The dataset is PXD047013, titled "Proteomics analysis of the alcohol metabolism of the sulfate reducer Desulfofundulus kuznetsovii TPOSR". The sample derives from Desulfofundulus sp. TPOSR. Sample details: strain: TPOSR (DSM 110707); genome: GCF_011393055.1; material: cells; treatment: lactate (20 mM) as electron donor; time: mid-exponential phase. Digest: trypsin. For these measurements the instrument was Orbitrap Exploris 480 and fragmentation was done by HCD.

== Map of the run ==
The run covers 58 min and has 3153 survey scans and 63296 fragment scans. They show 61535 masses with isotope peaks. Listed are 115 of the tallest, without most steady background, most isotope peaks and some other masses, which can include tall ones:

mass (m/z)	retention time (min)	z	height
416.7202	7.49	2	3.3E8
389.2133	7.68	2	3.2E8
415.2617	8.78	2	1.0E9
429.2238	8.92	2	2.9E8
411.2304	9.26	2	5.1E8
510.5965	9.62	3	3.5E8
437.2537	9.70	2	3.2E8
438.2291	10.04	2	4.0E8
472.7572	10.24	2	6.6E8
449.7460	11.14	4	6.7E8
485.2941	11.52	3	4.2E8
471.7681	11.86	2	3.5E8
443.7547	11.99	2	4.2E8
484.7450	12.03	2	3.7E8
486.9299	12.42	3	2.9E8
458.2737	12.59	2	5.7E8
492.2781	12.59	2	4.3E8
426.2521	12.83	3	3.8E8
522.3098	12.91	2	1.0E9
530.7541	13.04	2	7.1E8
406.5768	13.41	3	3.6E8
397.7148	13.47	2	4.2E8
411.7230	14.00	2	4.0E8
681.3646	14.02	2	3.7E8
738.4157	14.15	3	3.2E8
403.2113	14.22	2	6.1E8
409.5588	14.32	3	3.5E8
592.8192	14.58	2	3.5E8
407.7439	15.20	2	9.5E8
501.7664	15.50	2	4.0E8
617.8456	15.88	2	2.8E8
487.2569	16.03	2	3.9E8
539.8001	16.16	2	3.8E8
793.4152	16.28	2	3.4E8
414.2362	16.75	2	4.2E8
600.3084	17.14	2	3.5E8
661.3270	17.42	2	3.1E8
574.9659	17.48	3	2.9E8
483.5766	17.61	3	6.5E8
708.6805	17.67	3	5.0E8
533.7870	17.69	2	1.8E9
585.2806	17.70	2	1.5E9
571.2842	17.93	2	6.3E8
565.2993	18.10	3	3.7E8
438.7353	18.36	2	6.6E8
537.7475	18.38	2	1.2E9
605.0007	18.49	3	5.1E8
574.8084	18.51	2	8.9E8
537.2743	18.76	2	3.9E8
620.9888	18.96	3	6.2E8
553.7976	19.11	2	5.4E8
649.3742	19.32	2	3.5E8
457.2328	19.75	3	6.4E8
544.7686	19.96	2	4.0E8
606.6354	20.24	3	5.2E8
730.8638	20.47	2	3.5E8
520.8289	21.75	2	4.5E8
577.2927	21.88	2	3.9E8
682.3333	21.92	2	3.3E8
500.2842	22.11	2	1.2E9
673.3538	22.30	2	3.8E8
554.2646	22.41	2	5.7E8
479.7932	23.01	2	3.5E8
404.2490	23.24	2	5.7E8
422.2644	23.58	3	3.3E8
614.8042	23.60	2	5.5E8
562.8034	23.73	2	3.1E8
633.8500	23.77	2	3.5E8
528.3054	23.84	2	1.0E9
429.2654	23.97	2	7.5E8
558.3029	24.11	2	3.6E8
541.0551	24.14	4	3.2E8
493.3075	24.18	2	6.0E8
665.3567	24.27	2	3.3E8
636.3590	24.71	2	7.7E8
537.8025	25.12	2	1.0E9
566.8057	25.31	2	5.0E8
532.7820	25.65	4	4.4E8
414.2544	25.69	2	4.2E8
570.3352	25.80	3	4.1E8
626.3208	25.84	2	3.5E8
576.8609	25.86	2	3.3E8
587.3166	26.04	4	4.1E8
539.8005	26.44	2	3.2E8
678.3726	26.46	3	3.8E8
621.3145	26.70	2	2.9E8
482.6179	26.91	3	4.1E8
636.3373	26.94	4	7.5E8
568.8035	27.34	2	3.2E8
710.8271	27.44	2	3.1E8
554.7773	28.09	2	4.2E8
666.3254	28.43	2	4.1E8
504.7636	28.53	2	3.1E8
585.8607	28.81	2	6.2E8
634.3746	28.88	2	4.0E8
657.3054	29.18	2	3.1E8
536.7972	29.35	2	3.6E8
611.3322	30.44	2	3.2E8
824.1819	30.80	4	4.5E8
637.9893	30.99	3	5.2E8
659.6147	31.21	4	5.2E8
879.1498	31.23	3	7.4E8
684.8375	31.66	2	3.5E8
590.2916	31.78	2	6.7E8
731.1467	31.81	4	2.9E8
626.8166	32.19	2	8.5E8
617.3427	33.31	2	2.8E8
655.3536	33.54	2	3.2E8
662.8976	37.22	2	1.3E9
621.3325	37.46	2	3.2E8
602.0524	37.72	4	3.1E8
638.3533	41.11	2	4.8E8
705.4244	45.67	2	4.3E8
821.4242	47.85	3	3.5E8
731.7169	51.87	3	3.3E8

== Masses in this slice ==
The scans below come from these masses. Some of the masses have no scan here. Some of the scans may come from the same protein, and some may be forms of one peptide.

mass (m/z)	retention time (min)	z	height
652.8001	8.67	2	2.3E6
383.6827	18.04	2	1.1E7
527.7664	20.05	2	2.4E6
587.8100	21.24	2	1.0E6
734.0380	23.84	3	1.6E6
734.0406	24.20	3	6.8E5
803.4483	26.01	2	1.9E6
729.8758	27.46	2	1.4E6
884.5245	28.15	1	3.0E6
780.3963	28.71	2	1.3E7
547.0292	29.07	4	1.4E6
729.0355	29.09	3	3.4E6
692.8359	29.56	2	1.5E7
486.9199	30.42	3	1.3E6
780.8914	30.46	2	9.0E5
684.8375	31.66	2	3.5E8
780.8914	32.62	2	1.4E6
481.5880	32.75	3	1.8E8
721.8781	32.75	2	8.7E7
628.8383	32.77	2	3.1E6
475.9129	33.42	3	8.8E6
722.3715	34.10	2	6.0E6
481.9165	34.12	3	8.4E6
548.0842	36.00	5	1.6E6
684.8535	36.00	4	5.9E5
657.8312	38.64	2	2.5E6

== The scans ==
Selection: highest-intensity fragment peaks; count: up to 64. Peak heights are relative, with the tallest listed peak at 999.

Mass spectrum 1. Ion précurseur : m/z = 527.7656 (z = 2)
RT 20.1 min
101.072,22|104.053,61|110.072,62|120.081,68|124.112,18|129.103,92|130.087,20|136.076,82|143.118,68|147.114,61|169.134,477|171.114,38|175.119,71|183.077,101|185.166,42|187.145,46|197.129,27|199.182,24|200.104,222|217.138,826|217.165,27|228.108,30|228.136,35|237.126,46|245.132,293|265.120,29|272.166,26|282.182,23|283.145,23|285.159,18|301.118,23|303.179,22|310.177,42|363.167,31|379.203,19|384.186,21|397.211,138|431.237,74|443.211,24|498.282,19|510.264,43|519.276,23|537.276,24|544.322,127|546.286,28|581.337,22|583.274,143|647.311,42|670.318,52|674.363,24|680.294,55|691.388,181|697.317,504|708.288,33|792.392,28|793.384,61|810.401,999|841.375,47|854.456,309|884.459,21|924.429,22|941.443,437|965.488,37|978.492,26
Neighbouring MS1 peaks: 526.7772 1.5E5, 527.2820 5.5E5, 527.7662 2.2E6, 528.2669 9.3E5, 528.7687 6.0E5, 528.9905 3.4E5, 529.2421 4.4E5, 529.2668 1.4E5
Possible sequences:
- IMINGESYK | 99%
Fragment ions: y1 at 147.114, y2 at 310.177, y3 at 397.211, y5 at 583.274, y6 at 697.317, y7 at 810.401, y8 at 941.443, b2 at 245.132, y1-H2O at 129.103, y1-NH3 at 130.087, y3-H2O at 379.203, y6-NH3 at 680.294, y7-H2O at 792.392, a2 at 217.138, internal-IN at 228.136, internal-ING at 285.159, internal-NGE at 301.118, M immonium at 104.053, Y immonium at 136.076

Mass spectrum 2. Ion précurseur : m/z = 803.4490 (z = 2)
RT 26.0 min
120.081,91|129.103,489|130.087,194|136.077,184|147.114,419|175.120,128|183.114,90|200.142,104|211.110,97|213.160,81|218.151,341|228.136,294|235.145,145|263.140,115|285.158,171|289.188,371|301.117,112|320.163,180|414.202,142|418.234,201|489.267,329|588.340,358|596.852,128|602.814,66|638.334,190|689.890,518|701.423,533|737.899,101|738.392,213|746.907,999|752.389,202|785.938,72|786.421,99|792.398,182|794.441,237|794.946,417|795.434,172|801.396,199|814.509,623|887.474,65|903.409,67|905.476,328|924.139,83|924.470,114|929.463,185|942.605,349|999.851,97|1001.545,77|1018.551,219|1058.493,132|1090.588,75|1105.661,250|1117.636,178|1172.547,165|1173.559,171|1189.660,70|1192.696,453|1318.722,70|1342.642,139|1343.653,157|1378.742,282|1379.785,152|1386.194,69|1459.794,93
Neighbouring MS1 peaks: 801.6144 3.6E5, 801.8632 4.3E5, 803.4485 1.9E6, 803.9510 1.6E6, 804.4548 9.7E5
Possible sequences:
- INGESYKIIVAEAAK | 99%
Fragment ions: y1 at 147.114, y2 at 218.151, y3 at 289.188, y4 at 418.234, y5 at 489.267, y6 at 588.340, y7 at 701.423, y8 at 814.509, y9 at 942.605, y10 at 1105.661, y11 at 1192.696, y11(2+) at 596.852, y13 at 1378.742, y13(2+) at 689.890, y14(2+) at 746.907, b2 at 228.136, b3 at 285.158, b4 at 414.202, b7 at 792.398, b8 at 905.476, b9 at 1018.551, b10 at 1117.636, b14 at 1459.794, y1-H2O at 129.103, y1-NH3 at 130.087, y14-H2O(2+) at 737.899, y14-NH3(2+) at 738.392, b2-NH3 at 211.110, b8-H2O at 887.474, b9-NH3 at 1001.545, a2 at 200.142, prec-H2O(2+) at 794.441, prec-NH3(2+) at 794.946, internal-IV at 213.160, internal-NGE at 301.117, Y immonium at 136.077

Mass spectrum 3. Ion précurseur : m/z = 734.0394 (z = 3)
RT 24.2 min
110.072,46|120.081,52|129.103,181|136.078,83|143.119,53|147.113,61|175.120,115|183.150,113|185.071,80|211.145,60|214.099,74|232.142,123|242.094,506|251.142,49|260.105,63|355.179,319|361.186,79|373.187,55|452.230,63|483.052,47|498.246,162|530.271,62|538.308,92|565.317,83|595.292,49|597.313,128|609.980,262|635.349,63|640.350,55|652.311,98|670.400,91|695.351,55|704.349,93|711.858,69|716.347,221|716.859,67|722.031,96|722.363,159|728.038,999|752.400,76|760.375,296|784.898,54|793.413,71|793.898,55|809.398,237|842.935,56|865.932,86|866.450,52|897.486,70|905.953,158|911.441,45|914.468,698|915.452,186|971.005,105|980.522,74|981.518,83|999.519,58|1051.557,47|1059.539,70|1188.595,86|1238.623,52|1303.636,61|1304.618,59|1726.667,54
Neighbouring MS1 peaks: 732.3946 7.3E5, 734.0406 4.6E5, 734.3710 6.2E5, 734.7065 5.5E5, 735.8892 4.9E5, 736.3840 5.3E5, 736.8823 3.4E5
Possible sequences:
- W[Oxidation]GLPIWKDENGKYVHEGR | 90%
Fragment ions: y1 at 175.120, y2 at 232.142, y3 at 361.186, y4 at 498.246, y5 at 597.313, y6 at 760.375, y9 at 1059.539, y9(2+) at 530.271, y10 at 1188.595, y11(2+) at 652.311, y12(2+) at 716.347, y13(2+) at 809.398, y14(2+) at 865.932, y15(2+) at 914.468, y15(3+) at 609.980, y16(2+) at 971.005, y17(2+) at 999.519, b2 at 260.105, b3 at 373.187, b7 at 897.486, y15-NH3(2+) at 905.953, b2-H2O at 242.094, b3-H2O at 355.179, b4-H2O at 452.230, b5-H2O at 565.317, b12-H2O(2+) at 711.858, b13-H2O(2+) at 793.413, b13-NH3(2+) at 793.898, b14-H2O(2+) at 842.935, prec-H2O(3+) at 728.038, internal-LP-CO at 183.150, internal-LP at 211.145, internal-PIWKD at 640.350, H immonium at 110.072, Y immonium at 136.078

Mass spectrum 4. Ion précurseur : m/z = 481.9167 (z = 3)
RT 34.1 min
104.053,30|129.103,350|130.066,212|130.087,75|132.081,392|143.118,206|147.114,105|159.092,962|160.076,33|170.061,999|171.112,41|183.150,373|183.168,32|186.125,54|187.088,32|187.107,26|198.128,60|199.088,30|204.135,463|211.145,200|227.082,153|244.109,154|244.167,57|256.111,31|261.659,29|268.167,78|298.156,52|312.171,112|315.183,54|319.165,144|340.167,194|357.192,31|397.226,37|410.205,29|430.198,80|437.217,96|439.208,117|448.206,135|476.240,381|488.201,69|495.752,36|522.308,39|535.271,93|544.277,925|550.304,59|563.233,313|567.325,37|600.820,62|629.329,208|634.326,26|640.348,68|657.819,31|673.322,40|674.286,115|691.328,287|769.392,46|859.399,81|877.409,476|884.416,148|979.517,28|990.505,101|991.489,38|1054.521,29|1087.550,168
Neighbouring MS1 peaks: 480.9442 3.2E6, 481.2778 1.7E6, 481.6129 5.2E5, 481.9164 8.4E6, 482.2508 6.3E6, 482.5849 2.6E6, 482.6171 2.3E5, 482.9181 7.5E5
Possible sequences:
- WGLPIWKDEN[Deamidated]GK | 99%
Fragment ions: y1 at 147.114, y2 at 204.135, y3 at 319.165, y4 at 448.206, y5 at 563.233, y6 at 691.328, y7 at 877.409, y7(2+) at 439.208, y8(2+) at 495.752, y9 at 1087.550, y9(2+) at 544.277, y10(2+) at 600.820, y11(2+) at 629.329, b2 at 244.109, b3 at 357.192, b5 at 567.325, y1-H2O at 129.103, y1-NH3 at 130.087, y2-H2O at 186.125, y2-NH3 at 187.107, y4-H2O at 430.198, y6-H2O at 673.322, y7-H2O at 859.399, y9-H2O(2+) at 535.271, b8-NH3 at 979.517, prec-NH3(3+) at 476.240, internal-GL-CO at 143.118, internal-GL at 171.112, internal-LP-CO at 183.150, internal-LP at 211.145, internal-GLP at 268.167, internal-WK at 315.183, internal-PIW at 397.226, internal-KDEN[Deamidated] at 488.201, internal-PIWKD at 640.348, internal-PIWKDE at 769.392, W immonium at 159.092

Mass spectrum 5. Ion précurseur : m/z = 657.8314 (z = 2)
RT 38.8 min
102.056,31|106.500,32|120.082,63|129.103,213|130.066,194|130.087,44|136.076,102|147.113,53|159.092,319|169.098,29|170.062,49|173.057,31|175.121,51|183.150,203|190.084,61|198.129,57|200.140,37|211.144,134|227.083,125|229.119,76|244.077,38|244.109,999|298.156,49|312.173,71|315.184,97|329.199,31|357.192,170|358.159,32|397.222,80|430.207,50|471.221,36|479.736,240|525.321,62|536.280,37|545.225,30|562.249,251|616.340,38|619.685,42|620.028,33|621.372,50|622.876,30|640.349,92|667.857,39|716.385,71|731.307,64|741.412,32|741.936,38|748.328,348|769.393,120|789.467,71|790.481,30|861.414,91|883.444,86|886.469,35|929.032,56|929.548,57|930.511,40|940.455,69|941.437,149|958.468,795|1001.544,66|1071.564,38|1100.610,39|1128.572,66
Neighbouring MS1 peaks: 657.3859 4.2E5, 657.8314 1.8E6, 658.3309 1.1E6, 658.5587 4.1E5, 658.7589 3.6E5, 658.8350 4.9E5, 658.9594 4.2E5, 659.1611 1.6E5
Against scan 4, this peptide measures about 129.08 Da lighter. The peaks in common include scan 4's b2 and b3. Moved by the same mass, divided by the ion's charge: that scan's y3 to 190.084 (y2 here), y6 to 562.249 (y5 here), y7 to 748.328 (y6 here), y9 to 958.468 (y8 here), y9(2+) to 479.736 (y8(2+) here).
Possible sequences:
- WGLPIWKDENG | 99%
Fragment ions: y2 at 190.084, y5 at 562.249, y6 at 748.328, y7 at 861.414, y8 at 958.468, y8(2+) at 479.736, y9(2+) at 536.280, y10 at 1128.572, b2 at 244.109, b3 at 357.192, y2-NH3 at 173.057, y5-NH3 at 545.225, y6-NH3 at 731.307, y8-H2O at 940.455, y8-NH3 at 941.437, y8-NH3(2+) at 471.221, a3 at 329.199, internal-LP-CO at 183.150, internal-LP at 211.144, internal-WK at 315.184, internal-PIW at 397.222, internal-PIWK at 525.321, internal-PIWKD at 640.349, internal-PIWKDE at 769.393, E immonium at 102.056, W immonium at 159.092

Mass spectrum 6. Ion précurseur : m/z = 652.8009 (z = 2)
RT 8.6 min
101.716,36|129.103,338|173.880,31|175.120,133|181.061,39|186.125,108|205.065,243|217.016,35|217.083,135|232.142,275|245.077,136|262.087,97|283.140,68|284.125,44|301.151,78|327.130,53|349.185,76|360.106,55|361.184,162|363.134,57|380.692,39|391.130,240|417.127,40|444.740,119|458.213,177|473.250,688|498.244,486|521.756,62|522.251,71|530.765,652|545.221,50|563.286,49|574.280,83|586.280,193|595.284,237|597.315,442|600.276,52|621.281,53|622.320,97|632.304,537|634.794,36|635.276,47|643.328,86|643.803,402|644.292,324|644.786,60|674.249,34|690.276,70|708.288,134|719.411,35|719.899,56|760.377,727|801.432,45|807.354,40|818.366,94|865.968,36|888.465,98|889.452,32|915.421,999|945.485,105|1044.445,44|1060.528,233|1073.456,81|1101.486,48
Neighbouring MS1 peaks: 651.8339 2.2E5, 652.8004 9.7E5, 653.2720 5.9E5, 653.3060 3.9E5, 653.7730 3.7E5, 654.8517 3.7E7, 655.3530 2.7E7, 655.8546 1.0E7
Compared with scan 3, this peptide measures about 895.51 Da lighter. Shared peaks include that scan's y1, y2, y3, y4, y5 and y6.
Possible sequences:
- DEN[Deamidated]GKYVHEGR | 99%
Fragment ions: y1 at 175.120, y2 at 232.142, y3 at 361.184, y4 at 498.244, y5 at 597.315, y6 at 760.377, y6(2+) at 380.692, y7 at 888.465, y7(2+) at 444.740, y8 at 945.485, y8(2+) at 473.250, y9 at 1060.528, y9(2+) at 530.765, y10(2+) at 595.284, b2 at 245.077, b3 at 360.106, b4 at 417.127, b5 at 545.221, b6 at 708.288, b7 at 807.354, b9 at 1073.456, y9-H2O(2+) at 521.756, y9-NH3(2+) at 522.251, y10-H2O(2+) at 586.280, b6-H2O at 690.276, a2 at 217.083, prec-H2O(2+) at 643.803, prec-NH3(2+) at 644.292, internal-GK at 186.125, internal-N[Deamidated]GK at 301.151, internal-GKY at 349.185

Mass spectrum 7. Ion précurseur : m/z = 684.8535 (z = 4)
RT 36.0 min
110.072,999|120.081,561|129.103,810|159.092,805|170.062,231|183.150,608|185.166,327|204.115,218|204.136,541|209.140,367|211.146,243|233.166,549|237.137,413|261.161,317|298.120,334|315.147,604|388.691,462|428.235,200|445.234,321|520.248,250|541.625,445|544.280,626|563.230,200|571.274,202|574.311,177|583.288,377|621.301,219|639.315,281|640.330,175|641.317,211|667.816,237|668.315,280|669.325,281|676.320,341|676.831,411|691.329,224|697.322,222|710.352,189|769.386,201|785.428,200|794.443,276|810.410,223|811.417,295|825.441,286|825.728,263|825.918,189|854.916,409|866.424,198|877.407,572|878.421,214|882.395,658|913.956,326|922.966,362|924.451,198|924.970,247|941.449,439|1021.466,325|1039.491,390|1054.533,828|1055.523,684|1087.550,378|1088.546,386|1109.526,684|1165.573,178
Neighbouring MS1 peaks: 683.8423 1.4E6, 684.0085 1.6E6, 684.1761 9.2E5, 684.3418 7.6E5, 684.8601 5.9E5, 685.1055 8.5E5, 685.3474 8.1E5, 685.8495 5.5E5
Against scan 4, the neutral mass is about 1292.66 Da heavier. The peaks in common include that scan's y2, y5, y6, y7, y9 and y9(2+).
Possible sequences:
- HVDSTVHLFEKWGLPIWKDEN[Deamidated]GK | 85%
- something else | 15%
Fragment ions: y2 at 204.136, y5 at 563.230, y6 at 691.329, y7 at 877.407, y9 at 1087.550, y9(2+) at 544.280, b2 at 237.137, b6 at 639.315, b7(2+) at 388.691, b8(2+) at 445.234, b10 at 1165.573, b10(2+) at 583.288, y1-H2O at 129.103, b6-H2O at 621.301, a2 at 209.140, H immonium at 110.072, F immonium at 120.081, W immonium at 159.092, y9+i at 1088.546

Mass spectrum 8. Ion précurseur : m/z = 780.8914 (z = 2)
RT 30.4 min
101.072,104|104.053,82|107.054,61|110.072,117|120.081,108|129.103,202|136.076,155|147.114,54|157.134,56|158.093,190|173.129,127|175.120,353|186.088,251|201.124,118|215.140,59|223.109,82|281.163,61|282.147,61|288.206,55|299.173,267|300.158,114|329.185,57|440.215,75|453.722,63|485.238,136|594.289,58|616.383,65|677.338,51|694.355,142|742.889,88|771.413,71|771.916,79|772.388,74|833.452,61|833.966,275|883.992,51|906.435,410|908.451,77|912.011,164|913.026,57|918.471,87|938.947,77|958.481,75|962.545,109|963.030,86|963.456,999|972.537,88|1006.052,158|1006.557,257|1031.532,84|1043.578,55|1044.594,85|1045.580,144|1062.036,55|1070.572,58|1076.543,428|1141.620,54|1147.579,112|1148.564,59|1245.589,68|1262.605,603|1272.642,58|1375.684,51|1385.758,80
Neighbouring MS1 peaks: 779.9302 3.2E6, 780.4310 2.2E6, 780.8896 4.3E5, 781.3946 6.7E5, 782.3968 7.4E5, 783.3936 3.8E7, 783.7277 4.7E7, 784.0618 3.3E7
Possible sequences:
- NALN[Deamidated]ALGPDNIYER | 98%
Fragment ions: y1 at 175.120, y5 at 694.355, y7 at 906.435, y7(2+) at 453.722, y8 at 963.456, y9 at 1076.543, y10 at 1147.579, y11 at 1262.605, y12 at 1375.684, b2 at 186.088, b3 at 299.173, b5 at 485.238, y11-NH3 at 1245.589, b3-H2O at 281.163, b3-NH3 at 282.147, a2 at 158.093, internal-ALN[Deamidated] at 300.158, internal-PDNI at 440.215, Y immonium at 136.076

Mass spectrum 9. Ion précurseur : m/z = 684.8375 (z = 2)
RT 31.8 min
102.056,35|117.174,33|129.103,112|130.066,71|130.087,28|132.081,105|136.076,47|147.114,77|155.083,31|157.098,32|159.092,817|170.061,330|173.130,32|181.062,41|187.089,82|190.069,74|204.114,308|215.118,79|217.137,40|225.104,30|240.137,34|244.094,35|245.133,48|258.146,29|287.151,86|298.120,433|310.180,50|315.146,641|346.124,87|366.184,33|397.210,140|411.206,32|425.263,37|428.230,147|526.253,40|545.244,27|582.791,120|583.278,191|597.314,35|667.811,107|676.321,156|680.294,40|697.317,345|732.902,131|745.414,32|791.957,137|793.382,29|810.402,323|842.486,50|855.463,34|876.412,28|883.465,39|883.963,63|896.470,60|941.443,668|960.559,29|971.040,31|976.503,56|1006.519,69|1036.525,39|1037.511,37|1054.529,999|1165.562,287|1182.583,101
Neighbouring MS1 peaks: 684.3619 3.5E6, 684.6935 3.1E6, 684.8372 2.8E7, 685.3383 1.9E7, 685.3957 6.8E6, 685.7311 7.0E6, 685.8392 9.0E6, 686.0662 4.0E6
Relative to scan 1, the neutral mass is about 314.14 Da heavier. Recurring here: that scan's y1, y2, y3, y5, y6, y7 and y8.
Possible sequences:
- WQIMINGESYK | 99%
Fragment ions: y1 at 147.114, y2 at 310.180, y3 at 397.210, y4 at 526.253, y5 at 583.278, y6 at 697.317, y7 at 810.402, y8 at 941.443, y9 at 1054.529, y10 at 1182.583, b2 at 315.146, b3 at 428.230, y1-H2O at 129.103, y1-NH3 at 130.087, y6-NH3 at 680.294, y7-NH3 at 793.382, y9-H2O at 1036.525, y10-NH3 at 1165.562, y10-H2O(2+) at 582.791, b2-NH3 at 298.120, b3-NH3 at 411.206, a2 at 287.151, prec-NH3(2+) at 676.321, internal-IM-CO at 217.137, internal-IM at 245.133, E immonium at 102.056, Y immonium at 136.076, W immonium at 159.092

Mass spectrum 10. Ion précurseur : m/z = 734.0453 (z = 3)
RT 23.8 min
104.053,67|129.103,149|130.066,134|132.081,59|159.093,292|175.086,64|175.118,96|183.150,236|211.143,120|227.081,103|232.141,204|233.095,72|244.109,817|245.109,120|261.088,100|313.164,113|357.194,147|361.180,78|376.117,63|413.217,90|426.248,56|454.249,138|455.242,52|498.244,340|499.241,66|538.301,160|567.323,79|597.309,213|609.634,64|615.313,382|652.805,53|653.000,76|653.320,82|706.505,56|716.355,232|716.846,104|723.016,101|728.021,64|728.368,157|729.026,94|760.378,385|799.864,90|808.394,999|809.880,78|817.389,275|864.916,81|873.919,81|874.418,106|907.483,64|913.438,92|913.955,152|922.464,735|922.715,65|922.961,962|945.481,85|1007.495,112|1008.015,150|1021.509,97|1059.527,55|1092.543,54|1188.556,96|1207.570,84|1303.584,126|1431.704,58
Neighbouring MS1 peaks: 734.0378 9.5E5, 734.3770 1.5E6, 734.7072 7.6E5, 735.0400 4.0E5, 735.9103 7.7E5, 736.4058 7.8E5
Same precursor as scan 3 and at about the same time. A modification may sit on another residue here, which would move the fragments between the two sites. The peaks in common include scan 3's y1, y2, y3, y4, y5, y6, y9 and y12(2+).
Possible sequences:
- WGLPIW[Oxidation]KDENGKYVHEGR | 90%
Fragment ions: y1 at 175.118, y2 at 232.141, y3 at 361.180, y4 at 498.244, y5 at 597.309, y6 at 760.378, y8 at 945.481, y9 at 1059.527, y10 at 1188.556, y11 at 1303.584, y12 at 1431.704, y12(2+) at 716.355, y13(2+) at 817.389, y14(2+) at 873.919, y15(2+) at 922.464, y16(3+) at 653.000, y17(2+) at 1007.495, b2 at 244.109, b3 at 357.194, b4 at 454.249, b5 at 567.323, y13-H2O(2+) at 808.394, y14-H2O(2+) at 864.916, y15-H2O(2+) at 913.438, y15-NH3(2+) at 913.955, a4 at 426.248, prec-H2O(3+) at 728.021, prec-NH3(3+) at 728.368, internal-LP-CO at 183.150, internal-LP at 211.143, internal-PIW[Oxidation] at 413.217, W immonium at 159.093, y14(2+)+i at 874.418, y15(2+)+i at 922.961

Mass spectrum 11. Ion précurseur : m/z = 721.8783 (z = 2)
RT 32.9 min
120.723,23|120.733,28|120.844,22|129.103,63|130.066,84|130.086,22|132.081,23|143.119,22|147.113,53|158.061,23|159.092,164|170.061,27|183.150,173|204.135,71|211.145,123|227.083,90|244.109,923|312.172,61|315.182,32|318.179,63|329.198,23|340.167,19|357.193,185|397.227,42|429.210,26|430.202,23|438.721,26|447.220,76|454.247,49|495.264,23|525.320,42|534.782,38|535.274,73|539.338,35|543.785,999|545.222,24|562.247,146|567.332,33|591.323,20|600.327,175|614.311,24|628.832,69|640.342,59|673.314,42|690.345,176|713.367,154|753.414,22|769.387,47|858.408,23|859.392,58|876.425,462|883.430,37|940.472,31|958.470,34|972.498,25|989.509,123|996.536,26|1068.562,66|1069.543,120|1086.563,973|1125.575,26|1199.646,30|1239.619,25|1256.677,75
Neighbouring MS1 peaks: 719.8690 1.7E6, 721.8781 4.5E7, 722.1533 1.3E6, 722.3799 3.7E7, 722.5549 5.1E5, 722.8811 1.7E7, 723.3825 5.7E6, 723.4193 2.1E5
Compared with scan 4, this peptide measures about 0.99 Da lighter. Shared peaks include scan 4's b2, b3, b5, y1 and y2. Moved by the same mass: that scan's y3 to 318.179, y4 to 447.220, y5 to 562.247, y6 to 690.345, y7 to 876.425.
Possible sequences:
- WGLPIWKDENGK | 99%
Fragment ions: y1 at 147.113, y2 at 204.135, y3 at 318.179, y4 at 447.220, y5 at 562.247, y6 at 690.345, y7 at 876.425, y7(2+) at 438.721, y8 at 989.509, y8(2+) at 495.264, y9 at 1086.563, y9(2+) at 543.785, y10 at 1199.646, y10(2+) at 600.327, y11 at 1256.677, y11(2+) at 628.832, b2 at 244.109, b3 at 357.193, b4 at 454.247, b5 at 567.332, b6 at 753.414, b8 at 996.536, b9 at 1125.575, b10 at 1239.619, y1-H2O at 129.103, y1-NH3 at 130.086, y4-H2O at 429.210, y5-NH3 at 545.222, y6-NH3 at 673.314, y7-H2O at 858.408, y7-NH3 at 859.392, y7-NH3(2+) at 430.202, y9-H2O at 1068.562, y9-NH3 at 1069.543, y9-H2O(2+) at 534.782, y9-NH3(2+) at 535.274, y10-H2O(2+) at 591.323, a3 at 329.198, a5 at 539.338, prec-NH3(2+) at 713.367, internal-LP-CO at 183.150, internal-LP at 211.145, internal-WK at 315.182, internal-PIW at 397.227, internal-PIWK at 525.320, internal-PIWKDE at 769.387, W immonium at 159.092

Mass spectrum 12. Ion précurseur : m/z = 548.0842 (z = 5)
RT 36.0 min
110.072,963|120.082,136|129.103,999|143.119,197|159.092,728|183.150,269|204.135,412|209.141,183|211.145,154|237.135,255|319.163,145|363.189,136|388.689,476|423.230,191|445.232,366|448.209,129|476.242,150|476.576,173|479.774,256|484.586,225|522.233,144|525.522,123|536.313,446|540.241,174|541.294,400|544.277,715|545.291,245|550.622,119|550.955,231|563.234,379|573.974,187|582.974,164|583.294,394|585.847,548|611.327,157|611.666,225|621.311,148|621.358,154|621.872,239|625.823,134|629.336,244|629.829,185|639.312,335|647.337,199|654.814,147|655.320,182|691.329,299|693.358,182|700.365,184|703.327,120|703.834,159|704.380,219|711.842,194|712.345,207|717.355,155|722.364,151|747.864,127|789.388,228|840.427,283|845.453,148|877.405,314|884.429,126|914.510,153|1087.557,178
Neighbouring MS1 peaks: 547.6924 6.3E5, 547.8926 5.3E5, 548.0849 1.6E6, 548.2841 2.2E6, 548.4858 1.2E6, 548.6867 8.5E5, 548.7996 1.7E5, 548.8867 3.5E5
The same neutral mass as scan 7, at another charge and at about the same time. The peaks in common include scan 7's b8(2+), b10(2+), y2, y5, y6, y7, y9 and y9(2+).
Possible sequences:
- HVDSTVHLFEKWGLPIWKDEN[Deamidated]GK | 99%
Fragment ions: y2 at 204.135, y3 at 319.163, y4 at 448.209, y5 at 563.234, y6 at 691.329, y7 at 877.405, y9 at 1087.557, y9(2+) at 544.277, y9(3+) at 363.189, y11(2+) at 629.336, y12(2+) at 722.364, b2 at 237.135, b5 at 540.241, b6 at 639.312, b7(2+) at 388.689, b8(2+) at 445.232, b10(2+) at 583.294, b11(2+) at 647.337, b14(3+) at 550.622, b15(3+) at 582.974, y1-H2O at 129.103, b5-H2O at 522.233, a2 at 209.141, internal-LP-CO at 183.150, internal-LP at 211.145, H immonium at 110.072, F immonium at 120.082, W immonium at 159.092, b14(3+)+i at 550.955

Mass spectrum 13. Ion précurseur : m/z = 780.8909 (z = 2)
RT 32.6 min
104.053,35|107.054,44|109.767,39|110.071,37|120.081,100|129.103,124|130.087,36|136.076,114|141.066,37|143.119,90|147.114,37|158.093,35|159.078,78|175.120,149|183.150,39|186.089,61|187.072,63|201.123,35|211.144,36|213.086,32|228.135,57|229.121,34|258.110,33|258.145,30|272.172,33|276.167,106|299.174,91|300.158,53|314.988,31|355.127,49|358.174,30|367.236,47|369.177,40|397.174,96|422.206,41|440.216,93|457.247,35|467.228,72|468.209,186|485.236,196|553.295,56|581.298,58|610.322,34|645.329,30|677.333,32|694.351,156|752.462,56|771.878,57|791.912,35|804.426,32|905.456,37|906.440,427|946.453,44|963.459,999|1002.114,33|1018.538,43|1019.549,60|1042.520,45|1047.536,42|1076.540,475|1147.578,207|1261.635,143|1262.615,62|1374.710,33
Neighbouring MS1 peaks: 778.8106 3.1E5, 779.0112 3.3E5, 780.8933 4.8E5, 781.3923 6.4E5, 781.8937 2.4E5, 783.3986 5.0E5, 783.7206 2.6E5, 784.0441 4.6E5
The same precursor as scan 8, but 2 min later. A modification may sit on another residue here, which would move the fragments between the two sites. The peaks in common include scan 8's b5, y1, y5, y7, y8, y9 and y10.
Possible sequences:
- N[Deamidated]ALNALGPDNIYER | 85%
- something else | 15%
Fragment ions: y1 at 175.120, y3 at 467.228, y5 at 694.351, y7 at 906.440, y8 at 963.459, y9 at 1076.540, y10 at 1147.578, y11 at 1261.635, y12 at 1374.710, b2 at 187.072, b3 at 300.158, b5 at 485.236, y1-NH3 at 158.093, y5-NH3 at 677.333, b4-NH3 at 397.174, b5-NH3 at 468.209, b6-NH3 at 581.298, a2 at 159.078, a5 at 457.247, prec-H2O(2+) at 771.878, internal-NA at 186.089, internal-LN at 228.135, internal-ALN at 299.174, internal-PDNI at 440.216, Y immonium at 136.076

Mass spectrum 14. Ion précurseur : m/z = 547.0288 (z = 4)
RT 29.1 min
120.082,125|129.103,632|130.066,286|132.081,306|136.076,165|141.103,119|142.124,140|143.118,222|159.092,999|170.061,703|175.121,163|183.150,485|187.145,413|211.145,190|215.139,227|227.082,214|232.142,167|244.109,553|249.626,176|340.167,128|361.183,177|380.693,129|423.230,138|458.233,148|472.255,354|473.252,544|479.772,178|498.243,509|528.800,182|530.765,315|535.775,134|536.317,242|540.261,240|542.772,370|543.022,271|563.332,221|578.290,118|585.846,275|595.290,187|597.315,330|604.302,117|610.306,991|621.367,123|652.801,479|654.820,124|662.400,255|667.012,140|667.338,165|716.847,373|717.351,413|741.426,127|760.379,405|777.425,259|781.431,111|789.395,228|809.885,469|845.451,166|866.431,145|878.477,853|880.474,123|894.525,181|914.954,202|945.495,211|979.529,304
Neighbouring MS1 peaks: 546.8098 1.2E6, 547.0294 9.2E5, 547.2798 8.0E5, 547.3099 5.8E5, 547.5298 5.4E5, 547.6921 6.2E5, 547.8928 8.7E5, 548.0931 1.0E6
Relative to scan 4, the neutral mass is about 741.36 Da heavier. Shared peaks include that scan's b2. Shifted by that mass, divided by the ion's charge: scan 4's y2 to 945.495 (y8 here), y7(2+) to 809.885 (y13(2+) here), y8(2+) to 866.431 (y14(2+) here), y9(2+) to 914.954 (y15(2+) here).
Possible sequences:
- WGLPIWKDEN[Deamidated]GKYVHEGR | 99%
Fragment ions: y1 at 175.121, y2 at 232.142, y3 at 361.183, y4 at 498.243, y4(2+) at 249.626, y5 at 597.315, y6 at 760.379, y6(2+) at 380.693, y8 at 945.495, y8(2+) at 473.252, y9(2+) at 530.765, y10(2+) at 595.290, y11(2+) at 652.801, y12(2+) at 716.847, y13(2+) at 809.885, y13(3+) at 540.261, y14(2+) at 866.431, y15(2+) at 914.954, y15(3+) at 610.306, y17(3+) at 667.012, b2 at 244.109, prec-NH3(4+) at 542.772, internal-LP-CO at 183.150, internal-LP at 211.145, Y immonium at 136.076, W immonium at 159.092, prec-NH3(4+)+i at 543.022, y12(2+)+i at 717.351

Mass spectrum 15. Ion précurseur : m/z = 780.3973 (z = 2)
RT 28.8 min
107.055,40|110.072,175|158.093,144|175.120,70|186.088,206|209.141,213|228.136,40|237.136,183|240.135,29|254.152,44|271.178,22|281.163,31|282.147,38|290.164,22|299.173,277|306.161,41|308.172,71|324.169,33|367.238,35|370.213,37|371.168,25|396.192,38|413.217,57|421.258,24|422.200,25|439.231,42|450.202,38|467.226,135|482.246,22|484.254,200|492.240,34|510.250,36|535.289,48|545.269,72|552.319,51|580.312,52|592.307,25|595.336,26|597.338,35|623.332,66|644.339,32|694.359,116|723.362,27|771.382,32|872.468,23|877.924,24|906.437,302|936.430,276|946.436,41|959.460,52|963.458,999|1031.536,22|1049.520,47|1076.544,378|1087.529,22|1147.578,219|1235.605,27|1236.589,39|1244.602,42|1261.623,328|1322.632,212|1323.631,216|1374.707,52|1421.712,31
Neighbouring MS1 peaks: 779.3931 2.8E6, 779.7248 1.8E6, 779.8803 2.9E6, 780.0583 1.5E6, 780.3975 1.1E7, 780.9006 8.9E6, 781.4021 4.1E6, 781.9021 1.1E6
Compared with scan 13, the neutral mass is about 0.99 Da lighter. Shared peaks include scan 13's y3, y5, y7, y8, y9, y10, y11 and y12. Shifted by that mass: that scan's b2 to 186.088, b3 to 299.173, b5 to 484.254.
Possible sequences:
- NALNALGPDNIYER | 99%
Fragment ions: y1 at 175.120, y3 at 467.226, y4 at 580.312, y5 at 694.359, y7 at 906.437, y8 at 963.458, y9 at 1076.544, y10 at 1147.578, y11 at 1261.623, y12 at 1374.707, b2 at 186.088, b3 at 299.173, b4 at 413.217, b5 at 484.254, b6 at 597.338, y3-NH3 at 450.202, y8-NH3 at 946.436, y11-NH3 at 1244.602, b3-H2O at 281.163, b3-NH3 at 282.147, b4-NH3 at 396.192, a2 at 158.093, a3 at 271.178, internal-LN at 228.136, internal-ALNA at 370.213

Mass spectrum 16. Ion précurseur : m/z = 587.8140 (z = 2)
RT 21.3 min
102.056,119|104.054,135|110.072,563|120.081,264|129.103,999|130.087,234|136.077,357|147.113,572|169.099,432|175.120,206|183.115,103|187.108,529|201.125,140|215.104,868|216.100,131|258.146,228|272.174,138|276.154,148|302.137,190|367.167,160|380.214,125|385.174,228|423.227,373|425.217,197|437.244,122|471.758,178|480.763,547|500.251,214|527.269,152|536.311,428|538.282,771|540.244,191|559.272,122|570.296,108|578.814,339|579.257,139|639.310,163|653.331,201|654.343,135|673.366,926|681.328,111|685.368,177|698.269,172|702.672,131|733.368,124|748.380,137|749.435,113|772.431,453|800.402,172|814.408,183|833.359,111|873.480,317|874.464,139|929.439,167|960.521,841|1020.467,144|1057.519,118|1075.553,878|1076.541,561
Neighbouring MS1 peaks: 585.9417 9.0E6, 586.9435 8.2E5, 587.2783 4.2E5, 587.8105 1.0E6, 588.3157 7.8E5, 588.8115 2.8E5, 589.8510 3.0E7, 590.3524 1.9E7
Possible sequences:
- VDSTVHLFEK | 99%
Fragment ions: y1 at 147.113, y2 at 276.154, y3 at 423.227, y4 at 536.311, y5 at 673.366, y6 at 772.431, y7 at 873.480, y7(2+) at 437.244, y8 at 960.521, y8(2+) at 480.763, y9 at 1075.553, y9(2+) at 538.282, b2 at 215.104, b3 at 302.137, b6 at 639.310, y1-H2O at 129.103, y1-NH3 at 130.087, y2-H2O at 258.146, y8-H2O(2+) at 471.758, y9-H2O at 1057.519, b4-H2O at 385.174, a2 at 187.108, prec-H2O(2+) at 578.814, internal-TV-H2O at 183.115, internal-TV at 201.125, internal-STVH at 425.217, E immonium at 102.056, H immonium at 110.072, F immonium at 120.081

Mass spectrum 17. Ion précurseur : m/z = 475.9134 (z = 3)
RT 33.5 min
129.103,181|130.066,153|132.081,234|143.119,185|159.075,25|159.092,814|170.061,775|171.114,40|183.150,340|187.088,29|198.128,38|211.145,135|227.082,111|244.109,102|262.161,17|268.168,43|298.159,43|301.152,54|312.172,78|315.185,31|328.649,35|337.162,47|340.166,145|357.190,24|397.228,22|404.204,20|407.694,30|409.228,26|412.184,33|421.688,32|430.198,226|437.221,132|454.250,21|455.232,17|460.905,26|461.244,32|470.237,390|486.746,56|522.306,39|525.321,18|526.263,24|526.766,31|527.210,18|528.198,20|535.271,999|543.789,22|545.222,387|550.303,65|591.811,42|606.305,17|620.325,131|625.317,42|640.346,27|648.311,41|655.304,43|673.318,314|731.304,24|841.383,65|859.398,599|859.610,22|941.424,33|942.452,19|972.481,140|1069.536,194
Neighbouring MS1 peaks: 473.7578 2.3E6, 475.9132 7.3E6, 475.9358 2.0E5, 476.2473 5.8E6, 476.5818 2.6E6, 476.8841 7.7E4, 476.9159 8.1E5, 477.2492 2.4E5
Possible sequences: none found

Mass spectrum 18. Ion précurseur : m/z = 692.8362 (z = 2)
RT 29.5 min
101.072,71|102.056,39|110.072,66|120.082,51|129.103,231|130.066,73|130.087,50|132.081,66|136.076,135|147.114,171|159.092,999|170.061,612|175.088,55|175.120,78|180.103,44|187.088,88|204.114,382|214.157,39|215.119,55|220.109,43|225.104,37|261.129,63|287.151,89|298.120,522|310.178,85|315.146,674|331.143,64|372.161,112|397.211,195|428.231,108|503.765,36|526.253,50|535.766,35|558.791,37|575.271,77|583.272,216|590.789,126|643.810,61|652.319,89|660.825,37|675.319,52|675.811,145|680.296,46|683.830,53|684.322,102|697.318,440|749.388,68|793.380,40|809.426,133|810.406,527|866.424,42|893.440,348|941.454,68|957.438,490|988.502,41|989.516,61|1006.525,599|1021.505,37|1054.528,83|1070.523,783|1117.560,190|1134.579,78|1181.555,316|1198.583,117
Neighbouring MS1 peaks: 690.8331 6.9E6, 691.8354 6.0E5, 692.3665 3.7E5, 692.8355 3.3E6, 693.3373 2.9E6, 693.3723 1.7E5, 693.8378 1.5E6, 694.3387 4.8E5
Against scan 9, the neutral mass is about 16.00 Da heavier. Recurring here: that scan's b3, y1, y2, y3, y4, y5, y6 and y7. Moved by the same mass: scan 9's y8 to 957.438, y9 to 1070.523, y10 to 1198.583.
Possible sequences:
- WQIM[Oxidation]INGESYK | 99%
Fragment ions: y1 at 147.114, y2 at 310.178, y3 at 397.211, y4 at 526.253, y5 at 583.272, y6 at 697.318, y7 at 810.406, y8 at 957.438, y9 at 1070.523, y9(2+) at 535.766, y10 at 1198.583, b2 at 315.146, b3 at 428.231, b4 at 575.271, y1-H2O at 129.103, y1-NH3 at 130.087, y6-NH3 at 680.296, y7-NH3 at 793.380, y8-CH4SO at 893.440, y9-CH4SO at 1006.525, y9-CH4SO(2+) at 503.765, y10-CH4SO at 1134.579, y10-NH3 at 1181.555, y10-H2O(2+) at 590.789, b2-NH3 at 298.120, a2 at 287.151, prec-H2O(2+) at 683.830, prec-NH3(2+) at 684.322, internal-IM[Oxidation] at 261.129, Q immonium at 101.072, E immonium at 102.056, Y immonium at 136.076, W immonium at 159.092

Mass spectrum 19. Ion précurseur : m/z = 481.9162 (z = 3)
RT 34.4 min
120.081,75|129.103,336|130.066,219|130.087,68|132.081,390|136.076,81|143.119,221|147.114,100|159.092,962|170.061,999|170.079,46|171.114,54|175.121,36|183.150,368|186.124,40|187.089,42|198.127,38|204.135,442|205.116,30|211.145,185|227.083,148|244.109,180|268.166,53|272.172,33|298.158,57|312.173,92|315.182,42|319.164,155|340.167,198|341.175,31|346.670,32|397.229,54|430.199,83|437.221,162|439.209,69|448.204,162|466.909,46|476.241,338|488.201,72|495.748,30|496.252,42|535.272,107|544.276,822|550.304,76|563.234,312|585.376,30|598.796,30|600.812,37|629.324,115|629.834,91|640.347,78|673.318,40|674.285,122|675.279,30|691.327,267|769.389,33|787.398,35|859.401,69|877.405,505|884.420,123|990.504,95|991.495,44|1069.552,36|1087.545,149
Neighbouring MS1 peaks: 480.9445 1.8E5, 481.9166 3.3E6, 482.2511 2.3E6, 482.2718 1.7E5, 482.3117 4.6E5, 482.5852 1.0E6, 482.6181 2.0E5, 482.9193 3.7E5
Same precursor as scan 4 and at about the same time. Recurring here: that scan's y6, y7, y7(2+), y8(2+), y9, y9(2+), y10(2+) and y11(2+).
Possible sequences:
- WGLPIWKDEN[Deamidated]GK | 99%
Fragment ions: y1 at 147.114, y2 at 204.135, y3 at 319.164, y4 at 448.204, y5 at 563.234, y6 at 691.327, y7 at 877.405, y7(2+) at 439.209, y8 at 990.504, y8(2+) at 495.748, y9 at 1087.545, y9(2+) at 544.276, y10(2+) at 600.812, y11(2+) at 629.324, b2 at 244.109, y1-H2O at 129.103, y1-NH3 at 130.087, y2-H2O at 186.124, y4-H2O at 430.199, y6-H2O at 673.318, y7-H2O at 859.401, y9-H2O at 1069.552, y9-H2O(2+) at 535.272, prec-NH3(3+) at 476.241, internal-GL-CO at 143.119, internal-GL at 171.114, internal-LP-CO at 183.150, internal-LP at 211.145, internal-GLP at 268.166, internal-WK at 315.182, internal-KDEN[Deamidated] at 488.201, internal-PIWKD at 640.347, internal-PIWKDE at 769.389, W immonium at 159.092

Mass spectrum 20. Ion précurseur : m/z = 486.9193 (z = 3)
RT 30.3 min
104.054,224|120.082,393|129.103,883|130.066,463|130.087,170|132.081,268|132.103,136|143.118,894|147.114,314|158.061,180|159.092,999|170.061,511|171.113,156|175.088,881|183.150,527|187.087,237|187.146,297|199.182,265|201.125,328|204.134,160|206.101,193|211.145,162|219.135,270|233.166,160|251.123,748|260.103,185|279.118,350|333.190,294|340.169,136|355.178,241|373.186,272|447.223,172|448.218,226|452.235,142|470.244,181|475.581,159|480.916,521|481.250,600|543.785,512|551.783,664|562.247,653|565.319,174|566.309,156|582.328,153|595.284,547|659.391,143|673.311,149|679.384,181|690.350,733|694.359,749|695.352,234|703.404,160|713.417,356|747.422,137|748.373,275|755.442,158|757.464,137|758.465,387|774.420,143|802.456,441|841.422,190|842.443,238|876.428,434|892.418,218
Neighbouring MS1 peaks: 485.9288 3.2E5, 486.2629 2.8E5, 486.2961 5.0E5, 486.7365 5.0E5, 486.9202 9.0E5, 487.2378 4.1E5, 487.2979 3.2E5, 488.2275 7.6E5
Possible sequences:
- W[Oxidation]GLPIWKDENGK | 40%
- WGLPIW[Oxidation]KDENGK | 5%
- something else | 55%
Localization is not certain.
Fragment ions (best match): y1 at 147.114, y2 at 204.134, y4 at 447.223, y5 at 562.247, y6 at 690.350, y7 at 876.428, y9(2+) at 543.785, b2 at 260.103, b3 at 373.186, b4 at 470.244, y1-H2O at 129.103, y1-NH3 at 130.087, y6-NH3 at 673.311, b3-H2O at 355.178, b4-H2O at 452.235, b5-H2O at 565.319, a1 at 175.088, prec-H2O(3+) at 480.916, prec-NH3(3+) at 481.250, W immonium at 159.092

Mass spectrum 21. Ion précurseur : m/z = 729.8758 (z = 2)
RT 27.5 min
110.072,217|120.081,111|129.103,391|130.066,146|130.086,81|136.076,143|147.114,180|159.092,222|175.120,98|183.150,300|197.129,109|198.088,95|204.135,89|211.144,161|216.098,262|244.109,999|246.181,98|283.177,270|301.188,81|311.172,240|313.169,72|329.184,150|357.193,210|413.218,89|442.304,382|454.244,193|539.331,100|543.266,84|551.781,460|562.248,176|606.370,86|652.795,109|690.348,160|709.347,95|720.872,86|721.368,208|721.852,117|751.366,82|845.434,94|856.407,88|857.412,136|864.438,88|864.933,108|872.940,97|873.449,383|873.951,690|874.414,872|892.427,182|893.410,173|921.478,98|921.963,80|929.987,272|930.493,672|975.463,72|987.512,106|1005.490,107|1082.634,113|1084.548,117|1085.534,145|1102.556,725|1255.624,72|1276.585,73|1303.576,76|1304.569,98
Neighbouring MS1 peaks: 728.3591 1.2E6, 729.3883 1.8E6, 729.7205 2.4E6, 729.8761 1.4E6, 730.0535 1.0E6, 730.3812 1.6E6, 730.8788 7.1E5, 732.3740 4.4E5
Against scan 11, this peptide measures about 16.00 Da heavier. Shared peaks include that scan's b2, b3, b4, y1, y2, y5 and y6. Moved by the same mass, divided by the ion's charge: that scan's b10 to 1255.624, y7 to 892.427, y9 to 1102.556, y9(2+) to 551.781.
Possible sequences:
- WGLPIW[Oxidation]KDENGK | 90%
Fragment ions: y1 at 147.114, y2 at 204.135, y5 at 562.248, y6 at 690.348, y7 at 892.427, y9 at 1102.556, y9(2+) at 551.781, b2 at 244.109, b3 at 357.193, b4 at 454.244, b10 at 1255.624, y1-H2O at 129.103, y1-NH3 at 130.086, y7-H2O at 874.414, y9-H2O at 1084.548, y9-NH3 at 1085.534, y9-NH3(2+) at 543.266, prec-H2O(2+) at 720.872, prec-NH3(2+) at 721.368, internal-LP-CO at 183.150, internal-LP at 211.144, internal-PIW[Oxidation] at 413.218, W immonium at 159.092

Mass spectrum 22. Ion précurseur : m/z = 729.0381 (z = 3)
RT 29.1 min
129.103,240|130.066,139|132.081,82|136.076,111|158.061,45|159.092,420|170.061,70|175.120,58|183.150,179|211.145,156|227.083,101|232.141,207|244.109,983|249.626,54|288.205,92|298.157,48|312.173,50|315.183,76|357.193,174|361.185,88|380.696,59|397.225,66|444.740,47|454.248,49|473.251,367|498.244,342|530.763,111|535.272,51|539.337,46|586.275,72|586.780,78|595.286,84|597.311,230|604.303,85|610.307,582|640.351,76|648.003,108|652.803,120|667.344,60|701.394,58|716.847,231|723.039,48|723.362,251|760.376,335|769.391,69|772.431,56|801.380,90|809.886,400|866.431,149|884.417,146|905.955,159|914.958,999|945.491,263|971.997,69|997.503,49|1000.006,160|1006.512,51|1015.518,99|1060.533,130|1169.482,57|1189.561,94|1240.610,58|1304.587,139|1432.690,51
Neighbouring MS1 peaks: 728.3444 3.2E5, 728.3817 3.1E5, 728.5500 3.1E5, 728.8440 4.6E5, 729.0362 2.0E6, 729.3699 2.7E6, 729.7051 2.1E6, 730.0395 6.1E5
Same neutral mass as scan 14, at another charge and at about the same time. The peaks in common include scan 14's y9(2+), y10(2+), y11(2+), y12(2+), y13(2+), y14(2+), y15(2+) and y15(3+).
Possible sequences:
- WGLPIWKDEN[Deamidated]GKYVHEGR | 99%
Fragment ions: y1 at 175.120, y2 at 232.141, y3 at 361.185, y4 at 498.244, y4(2+) at 249.626, y5 at 597.311, y6 at 760.376, y6(2+) at 380.696, y7(2+) at 444.740, y8 at 945.491, y8(2+) at 473.251, y9 at 1060.533, y9(2+) at 530.763, y10 at 1189.561, y10(2+) at 595.286, y11 at 1304.587, y11(2+) at 652.803, y12 at 1432.690, y12(2+) at 716.847, y13(2+) at 809.886, y14(2+) at 866.431, y15(2+) at 914.958, y15(3+) at 610.307, y16(3+) at 648.003, y17(2+) at 1000.006, b2 at 244.109, b3 at 357.193, b4 at 454.248, b10 at 1240.610, y10-H2O(2+) at 586.275, y10-NH3(2+) at 586.780, y13-NH3(2+) at 801.380, y15-H2O(2+) at 905.955, prec-H2O(3+) at 723.039, prec-NH3(3+) at 723.362, internal-LP-CO at 183.150, internal-LP at 211.145, internal-WK at 315.183, internal-PIW at 397.225, internal-PIWKD at 640.351, internal-PIWKDE at 769.391, Y immonium at 136.076, W immonium at 159.092

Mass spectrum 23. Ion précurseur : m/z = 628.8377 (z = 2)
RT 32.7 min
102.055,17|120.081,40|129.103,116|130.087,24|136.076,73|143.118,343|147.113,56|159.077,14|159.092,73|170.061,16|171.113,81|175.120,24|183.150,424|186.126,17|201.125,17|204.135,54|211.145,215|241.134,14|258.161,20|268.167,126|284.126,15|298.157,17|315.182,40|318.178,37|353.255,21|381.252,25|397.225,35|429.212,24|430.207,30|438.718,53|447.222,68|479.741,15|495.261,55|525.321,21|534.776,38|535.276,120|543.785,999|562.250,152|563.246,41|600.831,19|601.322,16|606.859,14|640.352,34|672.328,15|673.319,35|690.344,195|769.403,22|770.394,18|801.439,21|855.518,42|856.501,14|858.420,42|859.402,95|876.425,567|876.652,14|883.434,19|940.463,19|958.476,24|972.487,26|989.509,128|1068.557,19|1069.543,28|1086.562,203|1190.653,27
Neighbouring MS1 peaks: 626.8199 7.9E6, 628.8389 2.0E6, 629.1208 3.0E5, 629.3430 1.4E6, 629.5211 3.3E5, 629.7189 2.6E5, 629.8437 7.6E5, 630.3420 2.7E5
Compared with scan 11, this peptide measures about 186.08 Da lighter. The two peak together, so the shorter may have broken off the longer in the ion source. The peaks in common include scan 11's y5, y6, y7, y7(2+), y8, y8(2+), y9 and y9(2+). Shifted by that mass: that scan's b3 to 171.113 (b2 here), b4 to 268.167 (b3 here), b5 to 381.252 (b4 here).
Possible sequences:
- GLPIWKDENGK | 99%
Fragment ions: y1 at 147.113, y2 at 204.135, y3 at 318.178, y4 at 447.222, y5 at 562.250, y6 at 690.344, y7 at 876.425, y7(2+) at 438.718, y8 at 989.509, y8(2+) at 495.261, y9 at 1086.562, y9(2+) at 543.785, b2 at 171.113, b3 at 268.167, b4 at 381.252, y1-H2O at 129.103, y1-NH3 at 130.087, y2-H2O at 186.126, y4-H2O at 429.212, y6-H2O at 672.328, y6-NH3 at 673.319, y7-H2O at 858.420, y7-NH3 at 859.402, y7-NH3(2+) at 430.207, y8-NH3 at 972.487, y9-H2O at 1068.557, y9-NH3 at 1069.543, y9-H2O(2+) at 534.776, y9-NH3(2+) at 535.276, a2 at 143.118, a4 at 353.255, internal-LP-CO at 183.150, internal-LP at 211.145, internal-WK at 315.182, internal-PIW at 397.225, internal-PIWK at 525.321, internal-PIWKD at 640.352, E immonium at 102.055, W immonium at 159.092

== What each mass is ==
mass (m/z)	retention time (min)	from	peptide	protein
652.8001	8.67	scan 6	DEN[Deamidated]GKYVHEGR	Adenylylsulfate reductase subunit A (A0A1M6L506)
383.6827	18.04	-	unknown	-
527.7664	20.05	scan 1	IMINGESYK	Adenylylsulfate reductase subunit A (A0A1M6L506)
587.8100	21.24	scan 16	VDSTVHLFEK	Adenylylsulfate reductase subunit A (A0A1M6L506)
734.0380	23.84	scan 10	WGLPIW[Oxidation]KDENGKYVHEGR	Adenylylsulfate reductase subunit A (A0A1M6L506)
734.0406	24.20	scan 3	W[Oxidation]GLPIWKDENGKYVHEGR	Adenylylsulfate reductase subunit A (A0A1M6L506)
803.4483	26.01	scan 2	INGESYKIIVAEAAK	Adenylylsulfate reductase subunit A (A0A1M6L506)
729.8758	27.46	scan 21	WGLPIW[Oxidation]KDENGK	Adenylylsulfate reductase subunit A (A0A1M6L506)
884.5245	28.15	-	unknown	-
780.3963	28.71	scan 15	NALNALGPDNIYER	Adenylylsulfate reductase subunit A (A0A1M6L506)
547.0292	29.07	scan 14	WGLPIWKDEN[Deamidated]GKYVHEGR	Adenylylsulfate reductase subunit A (A0A1M6L506)
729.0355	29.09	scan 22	WGLPIWKDEN[Deamidated]GKYVHEGR	Adenylylsulfate reductase subunit A (A0A1M6L506)
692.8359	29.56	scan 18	WQIM[Oxidation]INGESYK	Adenylylsulfate reductase subunit A (A0A1M6L506)
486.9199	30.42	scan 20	W[Oxidation]GLPIWKDENGK (only a guess)	Adenylylsulfate reductase subunit A (A0A1M6L506), if the peptide is right
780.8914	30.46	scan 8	NALN[Deamidated]ALGPDNIYER	Adenylylsulfate reductase subunit A (A0A1M6L506)
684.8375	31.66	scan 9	WQIMINGESYK	Adenylylsulfate reductase subunit A (A0A1M6L506)
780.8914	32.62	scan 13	N[Deamidated]ALNALGPDNIYER	Adenylylsulfate reductase subunit A (A0A1M6L506)
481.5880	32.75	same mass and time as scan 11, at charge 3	WGLPIWKDENGK	Adenylylsulfate reductase subunit A (A0A1M6L506)
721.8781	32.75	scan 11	WGLPIWKDENGK	Adenylylsulfate reductase subunit A (A0A1M6L506)
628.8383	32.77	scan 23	GLPIWKDENGK	Adenylylsulfate reductase subunit A (A0A1M6L506)
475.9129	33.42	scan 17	unknown	-
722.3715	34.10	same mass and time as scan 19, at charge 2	WGLPIWKDEN[Deamidated]GK	Adenylylsulfate reductase subunit A (A0A1M6L506)
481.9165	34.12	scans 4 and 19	WGLPIWKDEN[Deamidated]GK	Adenylylsulfate reductase subunit A (A0A1M6L506)
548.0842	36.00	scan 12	HVDSTVHLFEKWGLPIWKDEN[Deamidated]GK	Adenylylsulfate reductase subunit A (A0A1M6L506)
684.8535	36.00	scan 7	HVDSTVHLFEKWGLPIWKDEN[Deamidated]GK	Adenylylsulfate reductase subunit A (A0A1M6L506)
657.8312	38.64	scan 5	WGLPIWKDENG	Adenylylsulfate reductase subunit A (A0A1M6L506)

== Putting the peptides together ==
- Scans 1, 2, 3, 4, 5, 6, 7, 8, 9, 10, 11, 12, 13, 14, 15, 16, 18, 19, 21, 22 and 23: 11 peptides of Adenylylsulfate reductase subunit A (SAMN02745219_03058, A0A1M6L506, Desulfofundulus thermosubterraneus). These scans cover residues 100-161 of its 627 residues. Scan 20 may belong here too.